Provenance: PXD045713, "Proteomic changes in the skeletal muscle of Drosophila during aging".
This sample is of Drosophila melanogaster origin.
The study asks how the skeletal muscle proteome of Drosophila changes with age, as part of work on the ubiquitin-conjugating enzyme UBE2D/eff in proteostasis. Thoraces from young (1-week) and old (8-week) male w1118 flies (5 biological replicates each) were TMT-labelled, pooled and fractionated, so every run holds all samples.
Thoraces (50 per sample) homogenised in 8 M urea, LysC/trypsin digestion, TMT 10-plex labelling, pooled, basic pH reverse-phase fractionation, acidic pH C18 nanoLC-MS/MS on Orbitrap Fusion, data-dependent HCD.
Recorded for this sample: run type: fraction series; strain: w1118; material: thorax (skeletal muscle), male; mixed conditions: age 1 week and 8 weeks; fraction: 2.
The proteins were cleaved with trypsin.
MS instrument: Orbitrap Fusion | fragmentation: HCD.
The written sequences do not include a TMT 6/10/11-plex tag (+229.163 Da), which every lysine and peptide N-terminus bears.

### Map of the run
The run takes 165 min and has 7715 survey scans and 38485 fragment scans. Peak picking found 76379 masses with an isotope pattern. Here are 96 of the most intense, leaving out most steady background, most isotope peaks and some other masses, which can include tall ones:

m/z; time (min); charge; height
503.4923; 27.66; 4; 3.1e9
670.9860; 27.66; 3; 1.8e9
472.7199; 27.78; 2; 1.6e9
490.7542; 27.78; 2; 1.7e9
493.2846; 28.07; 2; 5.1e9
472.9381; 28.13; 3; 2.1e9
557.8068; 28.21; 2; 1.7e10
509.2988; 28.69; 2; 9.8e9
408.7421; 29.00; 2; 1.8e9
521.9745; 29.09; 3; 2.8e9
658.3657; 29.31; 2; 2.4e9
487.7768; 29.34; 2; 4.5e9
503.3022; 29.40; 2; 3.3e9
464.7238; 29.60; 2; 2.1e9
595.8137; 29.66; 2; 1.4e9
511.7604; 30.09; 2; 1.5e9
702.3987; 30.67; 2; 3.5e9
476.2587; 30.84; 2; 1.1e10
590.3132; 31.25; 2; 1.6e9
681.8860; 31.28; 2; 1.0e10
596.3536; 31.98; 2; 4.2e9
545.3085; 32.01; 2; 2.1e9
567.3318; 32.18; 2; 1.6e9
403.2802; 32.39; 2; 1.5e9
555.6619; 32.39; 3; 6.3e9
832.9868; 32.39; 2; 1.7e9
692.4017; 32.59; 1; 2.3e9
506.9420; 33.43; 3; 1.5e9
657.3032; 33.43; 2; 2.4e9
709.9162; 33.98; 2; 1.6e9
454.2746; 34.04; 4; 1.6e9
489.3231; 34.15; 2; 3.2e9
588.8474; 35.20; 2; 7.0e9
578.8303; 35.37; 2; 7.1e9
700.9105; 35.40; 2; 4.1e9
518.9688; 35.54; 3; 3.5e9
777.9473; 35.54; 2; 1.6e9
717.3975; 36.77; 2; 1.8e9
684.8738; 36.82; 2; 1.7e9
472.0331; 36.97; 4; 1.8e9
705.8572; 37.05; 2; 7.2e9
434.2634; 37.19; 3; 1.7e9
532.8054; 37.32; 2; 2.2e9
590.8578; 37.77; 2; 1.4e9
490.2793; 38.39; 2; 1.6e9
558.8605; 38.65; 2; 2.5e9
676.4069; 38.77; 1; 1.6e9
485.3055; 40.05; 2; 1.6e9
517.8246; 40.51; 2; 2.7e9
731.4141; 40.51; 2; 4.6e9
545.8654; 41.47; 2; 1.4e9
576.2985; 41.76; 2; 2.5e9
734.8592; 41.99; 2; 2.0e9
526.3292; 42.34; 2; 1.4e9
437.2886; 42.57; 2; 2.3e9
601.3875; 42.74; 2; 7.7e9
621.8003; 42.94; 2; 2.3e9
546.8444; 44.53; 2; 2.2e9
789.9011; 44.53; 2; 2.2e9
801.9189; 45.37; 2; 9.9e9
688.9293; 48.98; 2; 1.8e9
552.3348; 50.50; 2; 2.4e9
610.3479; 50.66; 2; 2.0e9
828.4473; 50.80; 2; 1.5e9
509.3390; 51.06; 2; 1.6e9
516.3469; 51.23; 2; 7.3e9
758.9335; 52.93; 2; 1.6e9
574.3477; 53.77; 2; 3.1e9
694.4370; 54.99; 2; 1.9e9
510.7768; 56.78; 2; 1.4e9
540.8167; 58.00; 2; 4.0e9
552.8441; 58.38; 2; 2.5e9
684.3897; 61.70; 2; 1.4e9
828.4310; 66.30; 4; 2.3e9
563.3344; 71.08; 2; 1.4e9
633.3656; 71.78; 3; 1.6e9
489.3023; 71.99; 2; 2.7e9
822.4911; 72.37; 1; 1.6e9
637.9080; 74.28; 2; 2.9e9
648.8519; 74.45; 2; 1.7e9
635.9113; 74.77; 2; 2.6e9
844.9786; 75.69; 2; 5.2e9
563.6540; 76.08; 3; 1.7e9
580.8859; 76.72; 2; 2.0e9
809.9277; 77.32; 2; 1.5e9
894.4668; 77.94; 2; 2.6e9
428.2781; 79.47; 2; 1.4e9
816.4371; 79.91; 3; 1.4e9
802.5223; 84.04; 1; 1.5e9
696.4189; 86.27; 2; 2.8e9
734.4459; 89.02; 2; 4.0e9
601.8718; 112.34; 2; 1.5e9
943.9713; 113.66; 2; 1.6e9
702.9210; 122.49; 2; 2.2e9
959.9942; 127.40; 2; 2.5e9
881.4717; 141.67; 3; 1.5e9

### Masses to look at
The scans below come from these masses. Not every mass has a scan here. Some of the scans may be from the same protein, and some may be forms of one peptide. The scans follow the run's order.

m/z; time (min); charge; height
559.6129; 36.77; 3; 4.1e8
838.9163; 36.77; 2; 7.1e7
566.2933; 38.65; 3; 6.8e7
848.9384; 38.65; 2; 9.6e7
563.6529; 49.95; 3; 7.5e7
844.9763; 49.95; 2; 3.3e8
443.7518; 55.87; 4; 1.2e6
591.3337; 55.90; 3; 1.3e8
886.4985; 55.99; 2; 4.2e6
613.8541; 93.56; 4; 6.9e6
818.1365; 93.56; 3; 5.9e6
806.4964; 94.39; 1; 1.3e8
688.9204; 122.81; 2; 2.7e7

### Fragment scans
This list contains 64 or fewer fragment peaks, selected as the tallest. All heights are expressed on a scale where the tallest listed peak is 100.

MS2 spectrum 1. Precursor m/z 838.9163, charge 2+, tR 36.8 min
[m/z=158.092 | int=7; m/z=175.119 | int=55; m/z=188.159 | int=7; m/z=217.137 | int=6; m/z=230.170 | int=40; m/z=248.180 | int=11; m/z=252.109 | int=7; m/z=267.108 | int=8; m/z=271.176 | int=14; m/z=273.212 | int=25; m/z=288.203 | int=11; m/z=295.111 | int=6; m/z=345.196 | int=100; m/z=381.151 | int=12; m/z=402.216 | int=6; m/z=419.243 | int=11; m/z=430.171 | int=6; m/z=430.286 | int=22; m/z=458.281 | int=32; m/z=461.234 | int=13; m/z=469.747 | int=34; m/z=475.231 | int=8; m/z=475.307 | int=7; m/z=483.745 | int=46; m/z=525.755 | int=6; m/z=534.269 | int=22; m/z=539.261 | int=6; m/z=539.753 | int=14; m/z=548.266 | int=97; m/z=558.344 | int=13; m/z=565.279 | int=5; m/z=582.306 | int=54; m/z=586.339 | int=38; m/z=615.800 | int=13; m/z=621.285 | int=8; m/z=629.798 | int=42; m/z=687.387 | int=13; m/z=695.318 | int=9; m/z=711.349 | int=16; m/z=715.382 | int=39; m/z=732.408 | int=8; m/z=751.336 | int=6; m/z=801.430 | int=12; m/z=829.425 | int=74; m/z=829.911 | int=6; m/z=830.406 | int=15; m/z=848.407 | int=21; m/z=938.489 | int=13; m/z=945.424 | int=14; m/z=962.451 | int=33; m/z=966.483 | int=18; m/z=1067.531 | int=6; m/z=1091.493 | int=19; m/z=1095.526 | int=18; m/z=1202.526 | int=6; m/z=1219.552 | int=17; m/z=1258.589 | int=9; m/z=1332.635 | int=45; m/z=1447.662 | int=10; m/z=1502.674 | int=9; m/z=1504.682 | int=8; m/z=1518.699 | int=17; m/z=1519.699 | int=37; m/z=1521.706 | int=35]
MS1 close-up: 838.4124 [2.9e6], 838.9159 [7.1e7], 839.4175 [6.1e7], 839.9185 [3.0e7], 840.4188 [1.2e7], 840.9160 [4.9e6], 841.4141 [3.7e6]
Fragment matches:
  175.12 y1 +R
  288.20 y2 +I
  419.24 y3 +M
  582.31 y4 +Y
  711.35 y5 +E
  848.41 y6 +H
  962.45 y7 +N
  1091.49 y8 +E
  1219.55 y9 +Q
  1332.64 y10 +L
  345.20 b1 +D
  458.28 b2 +L
  586.34 b3 +Q
  715.38 b4 +E
  829.43 b5 +N
  966.48 b6 +H
  483.75 b6 2+
  1095.53 b7 +E
  548.27 b7 2+
  1258.59 b8 +Y
  629.80 b8 2+
  695.32 b9 2+ +M
  158.09 y1-NH3
  271.18 y2-NH3
  402.22 y3-NH3
  565.28 y4-NH3
  945.42 y7-NH3
  1202.53 y9-NH3
  475.23 b6-NH3 2+
  539.26 b7-H2O 2+
  539.75 b7-NH3 2+
  621.29 b8-NH3 2+
  430.29 a2
  558.34 a3
  687.39 a4
  801.43 a5
  938.49 a6
  1067.53 a7
  829.91 precursor-H2O 2+
  830.41 precursor-NH3 2+
  252.11 int(NH)
  267.11 int(HE)
  295.11 int(YM)
  381.15 int(ENH)
  430.17 int(HEY)
  230.17 cleaved tag
Assignment: DLQENHEYMIR (prob. 0.99)

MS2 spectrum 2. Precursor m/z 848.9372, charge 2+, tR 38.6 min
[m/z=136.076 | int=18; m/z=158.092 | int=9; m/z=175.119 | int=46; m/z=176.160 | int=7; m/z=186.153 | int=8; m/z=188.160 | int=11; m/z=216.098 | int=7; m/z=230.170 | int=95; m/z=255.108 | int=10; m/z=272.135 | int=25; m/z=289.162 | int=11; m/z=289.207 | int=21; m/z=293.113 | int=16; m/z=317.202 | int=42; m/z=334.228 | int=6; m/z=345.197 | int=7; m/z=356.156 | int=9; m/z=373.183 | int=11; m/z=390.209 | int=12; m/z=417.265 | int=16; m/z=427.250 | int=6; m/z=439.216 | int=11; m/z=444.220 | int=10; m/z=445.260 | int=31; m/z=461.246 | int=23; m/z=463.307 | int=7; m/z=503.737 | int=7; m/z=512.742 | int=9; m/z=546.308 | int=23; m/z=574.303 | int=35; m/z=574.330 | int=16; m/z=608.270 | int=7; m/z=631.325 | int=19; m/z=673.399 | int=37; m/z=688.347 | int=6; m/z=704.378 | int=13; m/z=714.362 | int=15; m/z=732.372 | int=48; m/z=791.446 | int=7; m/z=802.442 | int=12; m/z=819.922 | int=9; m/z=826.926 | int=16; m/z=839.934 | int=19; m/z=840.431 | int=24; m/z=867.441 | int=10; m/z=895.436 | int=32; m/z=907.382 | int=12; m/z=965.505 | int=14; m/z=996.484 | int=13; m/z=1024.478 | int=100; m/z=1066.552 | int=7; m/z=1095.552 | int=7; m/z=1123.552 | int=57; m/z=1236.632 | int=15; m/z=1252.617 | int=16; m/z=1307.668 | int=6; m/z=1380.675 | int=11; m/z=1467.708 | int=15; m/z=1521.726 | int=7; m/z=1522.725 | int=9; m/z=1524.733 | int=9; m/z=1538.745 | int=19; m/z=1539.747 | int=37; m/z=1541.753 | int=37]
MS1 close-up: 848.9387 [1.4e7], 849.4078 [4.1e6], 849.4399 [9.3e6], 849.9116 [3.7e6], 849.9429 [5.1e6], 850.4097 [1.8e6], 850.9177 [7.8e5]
Fragment matches:
  175.12 y1 +R
  289.16 y2 +N
  390.21 y3 +T
  461.25 y4 +A
  574.33 y5 +I
  673.40 y6 +V
  802.44 y7 +E
  965.51 y8 +Y
  1066.55 y9 +T
  1252.62 y11 +EG
  1380.68 y12 +Q
  317.20 b1 +S
  445.26 b2 +Q
  574.30 b3 +E
  631.33 b4 +G
  732.37 b5 +T
  895.44 b6 +Y
  1024.48 b7 +E
  1123.55 b8 +V
  1236.63 b9 +I
  1307.67 b10 +A
  158.09 y1-NH3
  272.14 y2-NH3
  373.18 y3-NH3
  444.22 y4-NH3
  427.25 b2-H2O
  714.36 b5-H2O
  289.21 a1
  417.27 a2
  546.31 a3
  704.38 a5
  867.44 a6
  996.48 a7
  1095.55 a8
  839.93 precursor-H2O 2+
  840.43 precursor-NH3 2+
  216.10 int(TN)
  293.11 int(YE)
  136.08 Y immonium
  230.17 cleaved tag
Assignment: SQEGTYEVIATNR (prob. 0.99)

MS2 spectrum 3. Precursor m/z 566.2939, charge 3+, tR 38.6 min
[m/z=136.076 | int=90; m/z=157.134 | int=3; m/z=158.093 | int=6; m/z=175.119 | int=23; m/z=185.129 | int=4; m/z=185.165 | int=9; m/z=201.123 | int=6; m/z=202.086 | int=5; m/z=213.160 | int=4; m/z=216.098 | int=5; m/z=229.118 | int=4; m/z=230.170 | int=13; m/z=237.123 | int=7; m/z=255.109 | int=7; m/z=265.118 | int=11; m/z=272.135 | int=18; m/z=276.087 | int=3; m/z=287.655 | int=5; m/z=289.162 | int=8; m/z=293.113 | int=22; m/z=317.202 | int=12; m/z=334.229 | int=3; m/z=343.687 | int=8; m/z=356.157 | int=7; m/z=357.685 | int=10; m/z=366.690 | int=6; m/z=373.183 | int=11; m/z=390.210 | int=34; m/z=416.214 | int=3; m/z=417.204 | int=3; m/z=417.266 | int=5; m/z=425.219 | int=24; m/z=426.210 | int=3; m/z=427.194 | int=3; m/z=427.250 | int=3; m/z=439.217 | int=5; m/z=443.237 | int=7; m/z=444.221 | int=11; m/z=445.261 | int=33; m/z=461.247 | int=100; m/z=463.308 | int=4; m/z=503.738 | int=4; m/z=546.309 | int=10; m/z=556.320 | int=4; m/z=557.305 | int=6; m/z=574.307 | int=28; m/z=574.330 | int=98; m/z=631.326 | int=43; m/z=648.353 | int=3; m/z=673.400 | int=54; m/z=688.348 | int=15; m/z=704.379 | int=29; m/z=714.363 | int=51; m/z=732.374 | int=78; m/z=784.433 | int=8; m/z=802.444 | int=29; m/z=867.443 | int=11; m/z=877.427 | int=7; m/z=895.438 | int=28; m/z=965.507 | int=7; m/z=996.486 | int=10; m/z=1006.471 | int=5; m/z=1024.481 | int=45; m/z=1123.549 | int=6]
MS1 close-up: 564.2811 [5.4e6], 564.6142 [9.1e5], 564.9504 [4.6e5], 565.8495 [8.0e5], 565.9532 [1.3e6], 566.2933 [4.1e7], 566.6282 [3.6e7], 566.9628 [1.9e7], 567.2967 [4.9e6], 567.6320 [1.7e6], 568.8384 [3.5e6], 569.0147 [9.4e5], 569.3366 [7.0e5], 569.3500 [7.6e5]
The same neutral mass as scan 2, in a different charge state and at about the same time. Recurring here: that scan's y1, y2, y3, y4, y5, y6, y7 and y8.
Fragment matches:
  175.12 y1 +R
  289.16 y2 +N
  390.21 y3 +T
  461.25 y4 +A
  574.33 y5 +I
  673.40 y6 +V
  802.44 y7 +E
  965.51 y8 +Y
  317.20 b1 +S
  445.26 b2 +Q
  574.31 b3 +E
  631.33 b4 +G
  732.37 b5 +T
  895.44 b6 +Y
  1024.48 b7 +E
  1123.55 b8 +V
  158.09 y1-NH3
  272.14 y2-NH3
  373.18 y3-NH3
  443.24 y4-H2O
  444.22 y4-NH3
  556.32 y5-H2O
  557.31 y5-NH3
  784.43 y7-H2O
  427.25 b2-H2O
  714.36 b5-H2O
  877.43 b6-H2O
  1006.47 b7-H2O
  417.27 a2
  546.31 a3
  704.38 a5
  867.44 a6
  996.49 a7
  157.13 int(IA-CO)
  185.13 int(IA)
  185.17 int(VI-CO)
  201.12 int(EV-CO)
  213.16 int(VI)
  216.10 int(TN)
  229.12 int(EV)
  237.12 int(TY-CO)
  265.12 int(TY)
  293.11 int(YE)
  136.08 Y immonium
  230.17 cleaved tag
Assignment: SQEGTYEVIATNR (prob. 0.99)

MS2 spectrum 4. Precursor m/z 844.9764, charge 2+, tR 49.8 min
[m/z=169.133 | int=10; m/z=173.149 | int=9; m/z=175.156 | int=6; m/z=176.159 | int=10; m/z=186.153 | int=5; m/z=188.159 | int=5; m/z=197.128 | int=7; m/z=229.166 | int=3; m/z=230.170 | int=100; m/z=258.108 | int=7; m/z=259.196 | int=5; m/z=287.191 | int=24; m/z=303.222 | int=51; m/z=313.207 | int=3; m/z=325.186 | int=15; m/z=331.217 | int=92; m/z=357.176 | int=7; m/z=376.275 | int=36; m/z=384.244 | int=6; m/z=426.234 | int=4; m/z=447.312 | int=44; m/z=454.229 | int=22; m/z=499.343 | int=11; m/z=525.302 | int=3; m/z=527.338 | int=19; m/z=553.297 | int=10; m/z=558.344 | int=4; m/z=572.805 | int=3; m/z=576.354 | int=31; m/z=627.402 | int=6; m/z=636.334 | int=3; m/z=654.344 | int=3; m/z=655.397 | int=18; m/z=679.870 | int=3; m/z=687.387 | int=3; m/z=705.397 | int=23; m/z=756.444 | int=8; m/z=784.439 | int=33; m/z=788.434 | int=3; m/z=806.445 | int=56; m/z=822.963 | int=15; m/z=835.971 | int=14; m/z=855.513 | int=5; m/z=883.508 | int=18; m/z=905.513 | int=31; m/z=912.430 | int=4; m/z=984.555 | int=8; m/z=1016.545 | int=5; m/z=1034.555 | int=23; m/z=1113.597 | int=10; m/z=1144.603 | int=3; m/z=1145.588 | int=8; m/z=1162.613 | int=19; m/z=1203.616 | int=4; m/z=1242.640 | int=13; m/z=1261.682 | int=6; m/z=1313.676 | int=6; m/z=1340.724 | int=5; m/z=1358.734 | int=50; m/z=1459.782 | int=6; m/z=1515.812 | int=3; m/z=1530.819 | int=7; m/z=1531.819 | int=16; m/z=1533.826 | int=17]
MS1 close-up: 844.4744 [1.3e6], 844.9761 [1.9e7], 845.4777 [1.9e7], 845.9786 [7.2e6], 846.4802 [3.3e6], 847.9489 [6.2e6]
Fragment matches:
  376.28 y1 +K
  447.31 y2 +A
  576.35 y3 +E
  705.40 y4 +E
  806.45 y5 +T
  905.51 y6 +V
  1034.56 y7 +E
  1162.61 y8 +Q
  1261.68 y9 +V
  1358.73 y10 +P
  679.87 y10 2+
  331.22 b1 +T
  527.34 b3 +PV
  655.40 b4 +Q
  784.44 b5 +E
  883.51 b6 +V
  984.56 b7 +T
  1113.60 b8 +E
  1242.64 b9 +E
  1313.68 b10 +A
  558.34 y3-H2O
  687.39 y4-H2O
  788.43 y5-H2O
  1016.55 y7-H2O
  1144.60 y8-H2O
  1145.59 y8-NH3
  572.81 y8-H2O 2+
  1340.72 y10-H2O
  303.22 a1
  499.34 a3
  627.40 a4
  756.44 a5
  855.51 a6
  835.97 precursor-H2O 2+
  169.13 int(PV-CO)
  197.13 int(PV)
  258.11 int(QE)
  325.19 int(PVQ)
  357.18 int(VQE)
  454.23 int(PVQE)
  553.30 int(PVQEV)
  654.34 int(PVQEVT)
  230.17 cleaved tag
Assignment: TPVQEVTEEAK (prob. 0.99)

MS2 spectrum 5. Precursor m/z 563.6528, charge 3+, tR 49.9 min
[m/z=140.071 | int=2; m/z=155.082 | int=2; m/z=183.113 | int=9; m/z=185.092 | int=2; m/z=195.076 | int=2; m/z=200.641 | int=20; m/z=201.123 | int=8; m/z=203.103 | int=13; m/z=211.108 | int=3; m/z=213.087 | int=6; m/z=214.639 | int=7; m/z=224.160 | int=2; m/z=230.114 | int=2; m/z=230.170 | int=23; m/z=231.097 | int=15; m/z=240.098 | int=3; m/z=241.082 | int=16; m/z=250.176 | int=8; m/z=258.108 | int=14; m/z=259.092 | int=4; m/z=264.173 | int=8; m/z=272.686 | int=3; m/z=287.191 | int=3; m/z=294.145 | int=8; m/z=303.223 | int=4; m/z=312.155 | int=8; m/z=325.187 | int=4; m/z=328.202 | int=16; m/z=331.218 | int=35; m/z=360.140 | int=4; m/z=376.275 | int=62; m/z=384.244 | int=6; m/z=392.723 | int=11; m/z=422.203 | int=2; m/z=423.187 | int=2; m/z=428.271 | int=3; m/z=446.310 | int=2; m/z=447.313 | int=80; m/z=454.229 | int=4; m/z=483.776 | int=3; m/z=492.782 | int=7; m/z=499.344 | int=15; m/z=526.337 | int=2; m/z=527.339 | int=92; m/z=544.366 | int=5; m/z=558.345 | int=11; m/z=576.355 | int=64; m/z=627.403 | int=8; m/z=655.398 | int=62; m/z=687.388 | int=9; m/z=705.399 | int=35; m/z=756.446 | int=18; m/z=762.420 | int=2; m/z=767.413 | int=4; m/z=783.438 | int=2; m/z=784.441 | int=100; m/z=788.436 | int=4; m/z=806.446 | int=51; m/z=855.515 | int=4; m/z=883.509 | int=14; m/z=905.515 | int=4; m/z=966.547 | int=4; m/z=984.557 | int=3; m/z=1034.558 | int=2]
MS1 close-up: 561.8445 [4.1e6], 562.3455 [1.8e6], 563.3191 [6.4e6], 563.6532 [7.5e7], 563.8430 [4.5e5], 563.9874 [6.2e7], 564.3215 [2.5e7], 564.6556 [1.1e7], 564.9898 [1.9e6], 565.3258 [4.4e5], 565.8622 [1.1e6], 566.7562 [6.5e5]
Same neutral mass as scan 4, at another charge and at about the same time. The peaks in common include that scan's b7, y1, y2, y3, y4, y5, y6 and y7.
Fragment matches:
  376.28 y1 +K
  447.31 y2 +A
  224.16 y2 2+
  576.36 y3 +E
  705.40 y4 +E
  806.45 y5 +T
  905.52 y6 +V
  1034.56 y7 +E
  331.22 b1 +T
  428.27 b2 +P
  527.34 b3 +V
  655.40 b4 +Q
  784.44 b5 +E
  883.51 b6 +V
  984.56 b7 +T
  558.35 y3-H2O
  687.39 y4-H2O
  788.44 y5-H2O
  767.41 b5-NH3
  966.55 b7-H2O
  303.22 a1
  499.34 a3
  627.40 a4
  756.45 a5
  855.52 a6
  183.11 int(VT-H2O)
  201.12 int(VT)
  203.10 int(TE-CO)
  213.09 int(TE-H2O)
  230.11 int(QE-CO)
  231.10 int(TE)
  240.10 int(QE-H2O)
  241.08 int(EE-H2O)
  258.11 int(QE)
  259.09 int(EE)
  325.19 int(PVQ)
  360.14 int(TEE)
  454.23 int(PVQE)
  230.17 cleaved tag
Assignment: TPVQEVTEEAK (prob. 0.99)

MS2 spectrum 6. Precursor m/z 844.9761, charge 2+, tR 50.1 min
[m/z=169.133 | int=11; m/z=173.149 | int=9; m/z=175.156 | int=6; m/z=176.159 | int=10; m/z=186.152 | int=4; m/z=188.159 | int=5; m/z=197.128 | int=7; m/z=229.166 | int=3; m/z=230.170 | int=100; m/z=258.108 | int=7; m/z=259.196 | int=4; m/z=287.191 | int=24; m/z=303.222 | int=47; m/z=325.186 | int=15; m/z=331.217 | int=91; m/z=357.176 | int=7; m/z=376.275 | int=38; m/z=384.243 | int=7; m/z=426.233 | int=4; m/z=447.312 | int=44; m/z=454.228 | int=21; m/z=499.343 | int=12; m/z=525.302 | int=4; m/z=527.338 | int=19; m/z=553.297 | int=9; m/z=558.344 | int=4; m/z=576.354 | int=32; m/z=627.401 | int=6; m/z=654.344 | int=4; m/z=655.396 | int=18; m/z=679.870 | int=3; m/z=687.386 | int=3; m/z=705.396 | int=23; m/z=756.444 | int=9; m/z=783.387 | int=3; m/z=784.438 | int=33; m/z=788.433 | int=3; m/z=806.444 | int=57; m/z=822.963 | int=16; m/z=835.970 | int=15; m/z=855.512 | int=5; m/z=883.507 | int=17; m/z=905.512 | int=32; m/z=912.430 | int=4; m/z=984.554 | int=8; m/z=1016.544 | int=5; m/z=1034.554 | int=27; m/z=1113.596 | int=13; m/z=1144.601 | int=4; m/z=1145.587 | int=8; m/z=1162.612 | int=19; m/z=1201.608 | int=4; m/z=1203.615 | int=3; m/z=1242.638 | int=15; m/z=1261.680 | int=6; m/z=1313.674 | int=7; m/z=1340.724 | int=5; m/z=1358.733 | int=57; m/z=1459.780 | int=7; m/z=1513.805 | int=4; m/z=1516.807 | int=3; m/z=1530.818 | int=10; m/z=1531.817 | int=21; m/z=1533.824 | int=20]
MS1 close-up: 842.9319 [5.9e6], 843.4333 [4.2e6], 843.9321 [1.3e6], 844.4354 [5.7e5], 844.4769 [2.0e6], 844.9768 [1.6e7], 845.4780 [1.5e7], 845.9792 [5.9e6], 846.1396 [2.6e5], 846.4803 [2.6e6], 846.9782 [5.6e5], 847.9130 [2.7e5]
Same precursor as scan 4 and at about the same time. Shared peaks include that scan's y4, y5, y6, y7, y8, y9, y10 and y10 2+.
Fragment matches:
  376.28 y1 +K
  447.31 y2 +A
  576.35 y3 +E
  705.40 y4 +E
  806.44 y5 +T
  905.51 y6 +V
  1034.55 y7 +E
  1162.61 y8 +Q
  1261.68 y9 +V
  1358.73 y10 +P
  679.87 y10 2+
  331.22 b1 +T
  527.34 b3 +PV
  655.40 b4 +Q
  784.44 b5 +E
  883.51 b6 +V
  984.55 b7 +T
  1113.60 b8 +E
  1242.64 b9 +E
  1313.67 b10 +A
  558.34 y3-H2O
  687.39 y4-H2O
  788.43 y5-H2O
  1016.54 y7-H2O
  1144.60 y8-H2O
  1145.59 y8-NH3
  1340.72 y10-H2O
  303.22 a1
  499.34 a3
  627.40 a4
  756.44 a5
  855.51 a6
  835.97 precursor-H2O 2+
  169.13 int(PV-CO)
  197.13 int(PV)
  258.11 int(QE)
  325.19 int(PVQ)
  357.18 int(VQE)
  454.23 int(PVQE)
  553.30 int(PVQEV)
  654.34 int(PVQEVT)
  230.17 cleaved tag
Assignment: TPVQEVTEEAK (prob. 0.99)

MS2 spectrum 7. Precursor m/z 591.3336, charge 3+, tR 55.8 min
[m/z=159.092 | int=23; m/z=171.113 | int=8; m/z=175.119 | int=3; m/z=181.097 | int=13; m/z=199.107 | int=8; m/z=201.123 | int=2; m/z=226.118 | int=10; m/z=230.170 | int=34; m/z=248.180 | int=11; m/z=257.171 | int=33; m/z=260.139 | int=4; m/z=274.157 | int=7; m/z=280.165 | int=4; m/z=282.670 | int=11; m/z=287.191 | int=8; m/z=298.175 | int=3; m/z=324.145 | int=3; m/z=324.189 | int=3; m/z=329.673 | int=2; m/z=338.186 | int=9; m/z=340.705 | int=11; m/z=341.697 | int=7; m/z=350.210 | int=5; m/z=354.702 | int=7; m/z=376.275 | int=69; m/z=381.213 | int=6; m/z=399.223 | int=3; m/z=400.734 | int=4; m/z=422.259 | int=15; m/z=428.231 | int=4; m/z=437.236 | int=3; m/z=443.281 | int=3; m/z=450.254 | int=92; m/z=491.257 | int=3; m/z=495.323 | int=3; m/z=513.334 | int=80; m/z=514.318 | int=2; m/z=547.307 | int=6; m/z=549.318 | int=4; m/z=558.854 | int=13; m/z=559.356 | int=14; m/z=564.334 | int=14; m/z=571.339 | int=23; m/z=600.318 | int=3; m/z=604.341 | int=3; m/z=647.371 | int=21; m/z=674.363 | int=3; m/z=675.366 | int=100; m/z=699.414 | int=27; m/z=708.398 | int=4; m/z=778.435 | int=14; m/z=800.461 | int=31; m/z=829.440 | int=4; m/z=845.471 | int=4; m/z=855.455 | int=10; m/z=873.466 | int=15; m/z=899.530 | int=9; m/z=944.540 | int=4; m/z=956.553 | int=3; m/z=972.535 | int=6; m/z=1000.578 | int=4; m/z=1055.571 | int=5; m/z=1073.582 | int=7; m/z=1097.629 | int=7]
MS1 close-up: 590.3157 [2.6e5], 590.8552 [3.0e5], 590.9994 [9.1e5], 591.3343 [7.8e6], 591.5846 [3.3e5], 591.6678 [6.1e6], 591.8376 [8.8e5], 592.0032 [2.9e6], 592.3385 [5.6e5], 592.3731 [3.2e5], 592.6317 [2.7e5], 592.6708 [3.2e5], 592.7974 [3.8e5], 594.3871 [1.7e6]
Fragment matches:
  376.28 y1 +K
  513.33 y2 +H
  257.17 y2 2+
  699.41 y3 +W
  350.21 y3 2+
  800.46 y4 +T
  400.73 y4 2+
  899.53 y5 +V
  1000.58 y6 +T
  1097.63 y7 +P
  549.32 y7 2+
  287.19 b1 +G
  450.25 b2 +Y
  547.31 b3 +P
  675.37 b4 +Q
  873.47 b6 +PT
  972.54 b7 +V
  1073.58 b8 +T
  495.32 y2-H2O
  341.70 y3-NH3 2+
  604.34 y8-H2O 2+
  855.46 b6-H2O
  1055.57 b8-H2O
  422.26 a2
  647.37 a4
  845.47 a6
  944.54 a7
  171.11 int(PT-CO)
  181.10 int(PT-H2O)
  199.11 int(PT)
  201.12 int(TV)
  226.12 int(PQ)
  280.17 int(PTV-H2O)
  298.18 int(PTV)
  324.15 int(WH)
  399.22 int(PTVT)
  159.09 W immonium
  230.17 cleaved tag
Assignment: GYPQPTVTWHK (prob. 0.99)

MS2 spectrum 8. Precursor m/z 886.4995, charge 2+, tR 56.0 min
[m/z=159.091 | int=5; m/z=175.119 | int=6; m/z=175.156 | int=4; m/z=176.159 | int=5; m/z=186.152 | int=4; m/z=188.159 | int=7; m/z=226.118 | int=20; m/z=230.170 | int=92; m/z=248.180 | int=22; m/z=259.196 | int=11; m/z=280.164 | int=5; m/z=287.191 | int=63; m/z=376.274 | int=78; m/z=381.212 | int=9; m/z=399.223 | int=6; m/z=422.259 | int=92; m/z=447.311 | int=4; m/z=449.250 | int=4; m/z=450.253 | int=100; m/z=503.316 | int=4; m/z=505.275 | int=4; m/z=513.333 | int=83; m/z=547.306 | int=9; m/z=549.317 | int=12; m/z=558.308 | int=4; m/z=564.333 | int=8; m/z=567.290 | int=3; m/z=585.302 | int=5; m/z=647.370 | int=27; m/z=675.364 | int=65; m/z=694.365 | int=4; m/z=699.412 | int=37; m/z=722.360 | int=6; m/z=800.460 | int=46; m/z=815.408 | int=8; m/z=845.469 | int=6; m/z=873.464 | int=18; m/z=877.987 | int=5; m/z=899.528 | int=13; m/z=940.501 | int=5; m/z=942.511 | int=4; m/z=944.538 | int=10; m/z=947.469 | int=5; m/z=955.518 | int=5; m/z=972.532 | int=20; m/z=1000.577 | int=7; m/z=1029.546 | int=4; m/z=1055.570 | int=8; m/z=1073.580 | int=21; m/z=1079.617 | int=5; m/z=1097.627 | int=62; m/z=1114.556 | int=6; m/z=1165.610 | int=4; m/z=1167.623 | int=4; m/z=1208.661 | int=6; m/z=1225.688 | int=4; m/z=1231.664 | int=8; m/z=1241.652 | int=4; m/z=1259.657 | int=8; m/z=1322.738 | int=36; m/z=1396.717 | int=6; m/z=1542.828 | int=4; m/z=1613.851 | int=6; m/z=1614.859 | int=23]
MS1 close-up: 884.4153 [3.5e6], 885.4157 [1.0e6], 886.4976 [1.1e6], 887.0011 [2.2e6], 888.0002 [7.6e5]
The same neutral mass as scan 7, at another charge and at about the same time. Shared peaks include that scan's y1, y2, y3, y4, y5, y6, y7 and y7 2+.
Fragment matches:
  376.27 y1 +K
  513.33 y2 +H
  699.41 y3 +W
  800.46 y4 +T
  899.53 y5 +V
  1000.58 y6 +T
  1097.63 y7 +P
  549.32 y7 2+
  1225.69 y8 +Q
  1322.74 y9 +P
  287.19 b1 +G
  450.25 b2 +Y
  547.31 b3 +P
  675.36 b4 +Q
  873.46 b6 +PT
  972.53 b7 +V
  1073.58 b8 +T
  1259.66 b9 +W
  1396.72 b10 +H
  1079.62 y7-H2O
  1208.66 y8-NH3
  1055.57 b8-H2O
  1241.65 b9-H2O
  259.20 a1
  422.26 a2
  647.37 a4
  845.47 a6
  944.54 a7
  1231.66 a9
  877.99 precursor-NH3 2+
  226.12 int(PQ)
  399.22 int(PTVT)
  585.30 int(PTVTW)
  722.36 int(PTVTWH)
  159.09 W immonium
  230.17 cleaved tag
Assignment: GYPQPTVTWHK (prob. 0.99)

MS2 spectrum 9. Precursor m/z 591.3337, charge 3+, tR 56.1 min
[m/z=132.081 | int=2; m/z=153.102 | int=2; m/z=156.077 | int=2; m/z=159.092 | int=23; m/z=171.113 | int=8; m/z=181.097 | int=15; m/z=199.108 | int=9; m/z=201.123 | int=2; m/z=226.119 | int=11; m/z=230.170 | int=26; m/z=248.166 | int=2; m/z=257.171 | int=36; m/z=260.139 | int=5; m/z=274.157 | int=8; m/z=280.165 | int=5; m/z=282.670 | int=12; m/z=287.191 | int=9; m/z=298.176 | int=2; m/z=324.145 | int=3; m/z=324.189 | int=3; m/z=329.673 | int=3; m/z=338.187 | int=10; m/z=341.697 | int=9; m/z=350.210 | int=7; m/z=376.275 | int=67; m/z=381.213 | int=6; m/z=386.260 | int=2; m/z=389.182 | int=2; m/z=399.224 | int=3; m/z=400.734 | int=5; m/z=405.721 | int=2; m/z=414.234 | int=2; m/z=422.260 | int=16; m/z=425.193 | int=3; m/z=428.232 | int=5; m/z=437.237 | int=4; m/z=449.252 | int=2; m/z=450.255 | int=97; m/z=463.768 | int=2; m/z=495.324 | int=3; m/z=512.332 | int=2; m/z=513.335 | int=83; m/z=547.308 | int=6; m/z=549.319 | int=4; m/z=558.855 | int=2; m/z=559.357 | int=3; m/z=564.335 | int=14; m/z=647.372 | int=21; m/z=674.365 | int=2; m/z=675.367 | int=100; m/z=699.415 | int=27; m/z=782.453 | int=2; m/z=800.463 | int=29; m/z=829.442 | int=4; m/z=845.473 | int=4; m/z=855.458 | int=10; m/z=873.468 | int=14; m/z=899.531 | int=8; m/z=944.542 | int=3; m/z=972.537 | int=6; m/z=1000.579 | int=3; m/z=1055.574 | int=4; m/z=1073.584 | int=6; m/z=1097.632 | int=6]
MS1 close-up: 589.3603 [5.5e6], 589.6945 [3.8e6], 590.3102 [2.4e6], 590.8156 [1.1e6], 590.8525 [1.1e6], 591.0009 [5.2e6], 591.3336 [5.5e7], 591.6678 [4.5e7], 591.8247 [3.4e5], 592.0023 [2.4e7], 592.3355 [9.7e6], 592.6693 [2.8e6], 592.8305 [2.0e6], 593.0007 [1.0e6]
The same precursor as scan 7 and at about the same time. The peaks in common include that scan's y3, y3 2+, y4, y4 2+, y5, y6, y7 and y7 2+.
Fragment matches:
  376.28 y1 +K
  513.34 y2 +H
  257.17 y2 2+
  699.42 y3 +W
  350.21 y3 2+
  800.46 y4 +T
  400.73 y4 2+
  899.53 y5 +V
  1000.58 y6 +T
  1097.63 y7 +P
  549.32 y7 2+
  287.19 b1 +G
  450.26 b2 +Y
  547.31 b3 +P
  675.37 b4 +Q
  873.47 b6 +PT
  972.54 b7 +V
  1073.58 b8 +T
  495.32 y2-H2O
  341.70 y3-NH3 2+
  782.45 y4-H2O
  855.46 b6-H2O
  1055.57 b8-H2O
  422.26 a2
  647.37 a4
  845.47 a6
  944.54 a7
  171.11 int(PT-CO)
  181.10 int(PT-H2O)
  199.11 int(PT)
  201.12 int(TV)
  226.12 int(PQ)
  280.17 int(PTV-H2O)
  298.18 int(PTV)
  324.15 int(WH)
  389.18 int(YPQ)
  399.22 int(PTVT)
  425.19 int(TWH)
  159.09 W immonium
  230.17 cleaved tag
Assignment: GYPQPTVTWHK (prob. 0.99)

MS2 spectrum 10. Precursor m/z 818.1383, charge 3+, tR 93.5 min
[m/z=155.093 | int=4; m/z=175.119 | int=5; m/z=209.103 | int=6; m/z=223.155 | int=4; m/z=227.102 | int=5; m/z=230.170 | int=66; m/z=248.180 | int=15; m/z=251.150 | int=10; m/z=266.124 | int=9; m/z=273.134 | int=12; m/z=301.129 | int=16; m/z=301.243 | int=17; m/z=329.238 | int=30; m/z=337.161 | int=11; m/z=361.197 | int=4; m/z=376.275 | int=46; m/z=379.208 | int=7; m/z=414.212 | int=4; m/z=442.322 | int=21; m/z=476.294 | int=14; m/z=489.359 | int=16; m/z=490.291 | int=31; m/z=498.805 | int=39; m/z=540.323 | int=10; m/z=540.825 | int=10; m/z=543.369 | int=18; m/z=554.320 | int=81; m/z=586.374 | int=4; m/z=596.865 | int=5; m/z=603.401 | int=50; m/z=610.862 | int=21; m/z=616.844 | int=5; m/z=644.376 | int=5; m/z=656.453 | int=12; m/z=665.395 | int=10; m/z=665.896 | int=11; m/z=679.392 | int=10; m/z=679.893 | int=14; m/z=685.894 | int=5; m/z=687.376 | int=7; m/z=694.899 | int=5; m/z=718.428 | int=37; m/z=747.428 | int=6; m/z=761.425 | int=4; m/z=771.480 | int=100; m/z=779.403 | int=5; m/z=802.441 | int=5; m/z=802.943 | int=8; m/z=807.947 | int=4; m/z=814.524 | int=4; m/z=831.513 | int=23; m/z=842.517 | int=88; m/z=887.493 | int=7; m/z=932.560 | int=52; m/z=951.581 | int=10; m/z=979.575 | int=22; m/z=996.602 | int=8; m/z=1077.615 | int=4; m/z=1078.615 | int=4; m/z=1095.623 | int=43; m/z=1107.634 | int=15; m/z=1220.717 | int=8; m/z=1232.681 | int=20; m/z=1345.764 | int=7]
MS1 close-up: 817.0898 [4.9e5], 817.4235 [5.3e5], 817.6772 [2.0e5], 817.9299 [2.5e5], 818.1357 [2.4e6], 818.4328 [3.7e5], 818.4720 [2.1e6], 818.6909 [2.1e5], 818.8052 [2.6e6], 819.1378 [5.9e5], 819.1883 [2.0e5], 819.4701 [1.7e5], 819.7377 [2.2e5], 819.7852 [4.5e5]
Fragment matches:
  376.28 y1 +K
  489.36 y2 +L
  603.40 y3 +N
  718.43 y4 +D
  831.51 y5 +I
  932.56 y6 +T
  1095.62 y7 +Y
  1232.68 y8 +H
  616.84 y8 2+
  1345.76 y9 +L
  329.24 b1 +V
  442.32 b2 +I
  543.37 b3 +T
  656.45 b4 +L
  771.48 b5 +D
  842.52 b6 +A
  979.58 b7 +H
  490.29 b7 2+
  1107.63 b8 +Q
  554.32 b8 2+
  1220.72 b9 +L
  610.86 b9 2+
  679.39 b10 2+ +H
  586.37 y3-NH3
  1077.62 y7-H2O
  802.44 b12-H2O 2+
  301.24 a1
  814.52 a6
  951.58 a7
  209.10 int(AH)
  223.16 int(LH-CO)
  251.15 int(LH)
  266.12 int(HQ)
  273.13 int(HY-CO)
  301.13 int(HY)
  337.16 int(AHQ)
  379.21 int(HQL)
  414.21 int(LHY)
  230.17 cleaved tag
  679.89 b10 2+ isotope
  802.94 b12-H2O 2+ isotope
  1078.62 y7-H2O isotope
Assignment: VITLDAHQLHYTIDNLK (prob. 0.99)

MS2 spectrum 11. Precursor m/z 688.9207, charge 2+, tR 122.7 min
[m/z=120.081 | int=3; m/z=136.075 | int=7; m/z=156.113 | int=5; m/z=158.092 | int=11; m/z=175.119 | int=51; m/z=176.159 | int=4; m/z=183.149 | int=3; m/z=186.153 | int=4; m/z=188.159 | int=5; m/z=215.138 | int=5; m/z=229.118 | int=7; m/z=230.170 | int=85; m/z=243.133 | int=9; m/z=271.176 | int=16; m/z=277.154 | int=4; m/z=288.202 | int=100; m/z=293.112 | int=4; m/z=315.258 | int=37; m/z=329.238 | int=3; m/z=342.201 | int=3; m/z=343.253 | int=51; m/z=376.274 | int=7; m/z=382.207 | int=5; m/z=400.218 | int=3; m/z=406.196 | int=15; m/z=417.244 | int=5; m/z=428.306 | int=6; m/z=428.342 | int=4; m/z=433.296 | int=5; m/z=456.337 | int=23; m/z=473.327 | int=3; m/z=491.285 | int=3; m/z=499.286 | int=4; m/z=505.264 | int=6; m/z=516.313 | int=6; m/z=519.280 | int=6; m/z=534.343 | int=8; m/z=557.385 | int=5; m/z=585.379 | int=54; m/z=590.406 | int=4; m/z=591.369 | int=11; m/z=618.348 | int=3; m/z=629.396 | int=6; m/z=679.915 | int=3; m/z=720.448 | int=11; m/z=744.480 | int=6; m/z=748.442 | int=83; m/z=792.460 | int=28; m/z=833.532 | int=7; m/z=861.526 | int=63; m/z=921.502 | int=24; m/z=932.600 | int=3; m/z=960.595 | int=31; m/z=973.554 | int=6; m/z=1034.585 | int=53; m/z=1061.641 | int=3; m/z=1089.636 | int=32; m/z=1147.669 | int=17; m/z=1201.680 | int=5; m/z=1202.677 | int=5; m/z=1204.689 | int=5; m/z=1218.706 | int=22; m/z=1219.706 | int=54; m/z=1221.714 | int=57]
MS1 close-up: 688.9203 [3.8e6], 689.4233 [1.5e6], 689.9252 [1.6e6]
Fragment matches:
  175.12 y1 +R
  288.20 y2 +I
  417.24 y3 +E
  516.31 y4 +V
  629.40 y5 +I
  792.46 y6 +Y
  921.50 y7 +E
  1034.59 y8 +I
  343.25 b1 +I
  456.34 b2 +I
  585.38 b3 +E
  748.44 b4 +Y
  861.53 b5 +I
  960.60 b6 +V
  1089.64 b7 +E
  158.09 y1-NH3
  271.18 y2-NH3
  400.22 y3-NH3
  499.29 y4-NH3
  315.26 a1
  428.34 a2
  557.39 a3
  720.45 a4
  833.53 a5
  932.60 a6
  1061.64 a7
  679.92 precursor-H2O 2+
  215.14 int(IE-CO)
  229.12 int(VE)
  243.13 int(IE)
  277.15 int(YI)
  293.11 int(EY)
  342.20 int(IVE)
  406.20 int(IEY)
  505.26 int(EYIV)
  519.28 int(IEYI)
  136.08 Y immonium
  230.17 cleaved tag
Assignment: IIEYIVEIR (prob. 0.99)

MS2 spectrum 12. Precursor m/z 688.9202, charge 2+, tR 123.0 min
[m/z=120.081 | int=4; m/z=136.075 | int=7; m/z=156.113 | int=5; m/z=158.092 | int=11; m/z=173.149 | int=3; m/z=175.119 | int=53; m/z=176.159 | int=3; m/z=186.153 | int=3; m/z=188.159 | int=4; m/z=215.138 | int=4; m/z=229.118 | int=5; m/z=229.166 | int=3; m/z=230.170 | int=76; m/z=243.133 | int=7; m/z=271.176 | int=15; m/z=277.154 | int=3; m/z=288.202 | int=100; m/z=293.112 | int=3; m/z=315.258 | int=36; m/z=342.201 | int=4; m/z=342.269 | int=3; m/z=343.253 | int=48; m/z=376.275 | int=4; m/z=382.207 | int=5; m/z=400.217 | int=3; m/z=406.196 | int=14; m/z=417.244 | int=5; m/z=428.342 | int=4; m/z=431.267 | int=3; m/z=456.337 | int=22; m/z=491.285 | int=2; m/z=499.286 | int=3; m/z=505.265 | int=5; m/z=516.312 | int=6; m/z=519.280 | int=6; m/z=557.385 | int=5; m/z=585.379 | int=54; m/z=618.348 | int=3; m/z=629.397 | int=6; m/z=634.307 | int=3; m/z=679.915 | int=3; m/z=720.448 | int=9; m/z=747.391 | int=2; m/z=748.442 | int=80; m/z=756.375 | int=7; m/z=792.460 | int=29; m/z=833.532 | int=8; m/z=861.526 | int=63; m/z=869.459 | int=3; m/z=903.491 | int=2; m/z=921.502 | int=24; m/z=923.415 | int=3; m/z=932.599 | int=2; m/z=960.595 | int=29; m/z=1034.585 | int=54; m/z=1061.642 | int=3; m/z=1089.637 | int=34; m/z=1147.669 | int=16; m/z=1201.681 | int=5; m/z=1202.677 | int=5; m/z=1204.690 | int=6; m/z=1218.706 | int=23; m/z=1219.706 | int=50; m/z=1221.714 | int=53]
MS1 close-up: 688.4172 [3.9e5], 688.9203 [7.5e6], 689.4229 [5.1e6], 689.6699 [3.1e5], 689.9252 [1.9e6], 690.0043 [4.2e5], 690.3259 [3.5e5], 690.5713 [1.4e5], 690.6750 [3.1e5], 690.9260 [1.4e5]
Same precursor as scan 11 and at about the same time. Recurring here: that scan's y1, y2, y3, y4, y5, y6, y7 and y8.
Fragment matches:
  175.12 y1 +R
  288.20 y2 +I
  417.24 y3 +E
  516.31 y4 +V
  629.40 y5 +I
  792.46 y6 +Y
  921.50 y7 +E
  1034.59 y8 +I
  343.25 b1 +I
  456.34 b2 +I
  585.38 b3 +E
  748.44 b4 +Y
  861.53 b5 +I
  960.60 b6 +V
  1089.64 b7 +E
  158.09 y1-NH3
  271.18 y2-NH3
  400.22 y3-NH3
  499.29 y4-NH3
  903.49 y7-H2O
  315.26 a1
  428.34 a2
  557.39 a3
  720.45 a4
  833.53 a5
  932.60 a6
  1061.64 a7
  679.92 precursor-H2O 2+
  215.14 int(IE-CO)
  229.12 int(VE)
  243.13 int(IE)
  277.15 int(YI)
  293.11 int(EY)
  342.20 int(IVE)
  406.20 int(IEY)
  505.27 int(EYIV)
  519.28 int(IEYI)
  136.08 Y immonium
  230.17 cleaved tag
Assignment: IIEYIVEIR (prob. 0.99)

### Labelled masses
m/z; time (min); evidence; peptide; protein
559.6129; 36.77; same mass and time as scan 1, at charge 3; DLQENHEYMIR; sls
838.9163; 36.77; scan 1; DLQENHEYMIR; sls
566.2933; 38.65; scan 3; SQEGTYEVIATNR; sls
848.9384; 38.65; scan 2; SQEGTYEVIATNR; sls
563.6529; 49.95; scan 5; TPVQEVTEEAK; sls
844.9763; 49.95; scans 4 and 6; TPVQEVTEEAK; sls
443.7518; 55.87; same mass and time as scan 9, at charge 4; GYPQPTVTWHK; sls
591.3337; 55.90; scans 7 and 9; GYPQPTVTWHK; sls
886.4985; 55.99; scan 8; GYPQPTVTWHK; sls
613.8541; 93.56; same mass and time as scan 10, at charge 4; VITLDAHQLHYTIDNLK; sls
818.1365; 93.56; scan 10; VITLDAHQLHYTIDNLK; sls
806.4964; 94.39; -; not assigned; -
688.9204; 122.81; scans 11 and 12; IIEYIVEIR; sls

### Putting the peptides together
- Scans 1, 2, 3, 4, 5, 6, 7, 8, 9, 10, 11 and 12: 6 peptides of Titin (sls, Q9I7U4). These scans cover residues 15886-15896, 16696-16708, 17590-17600, 17790-17798, 17909-17925 and 18044-18054 of its 18141 residues.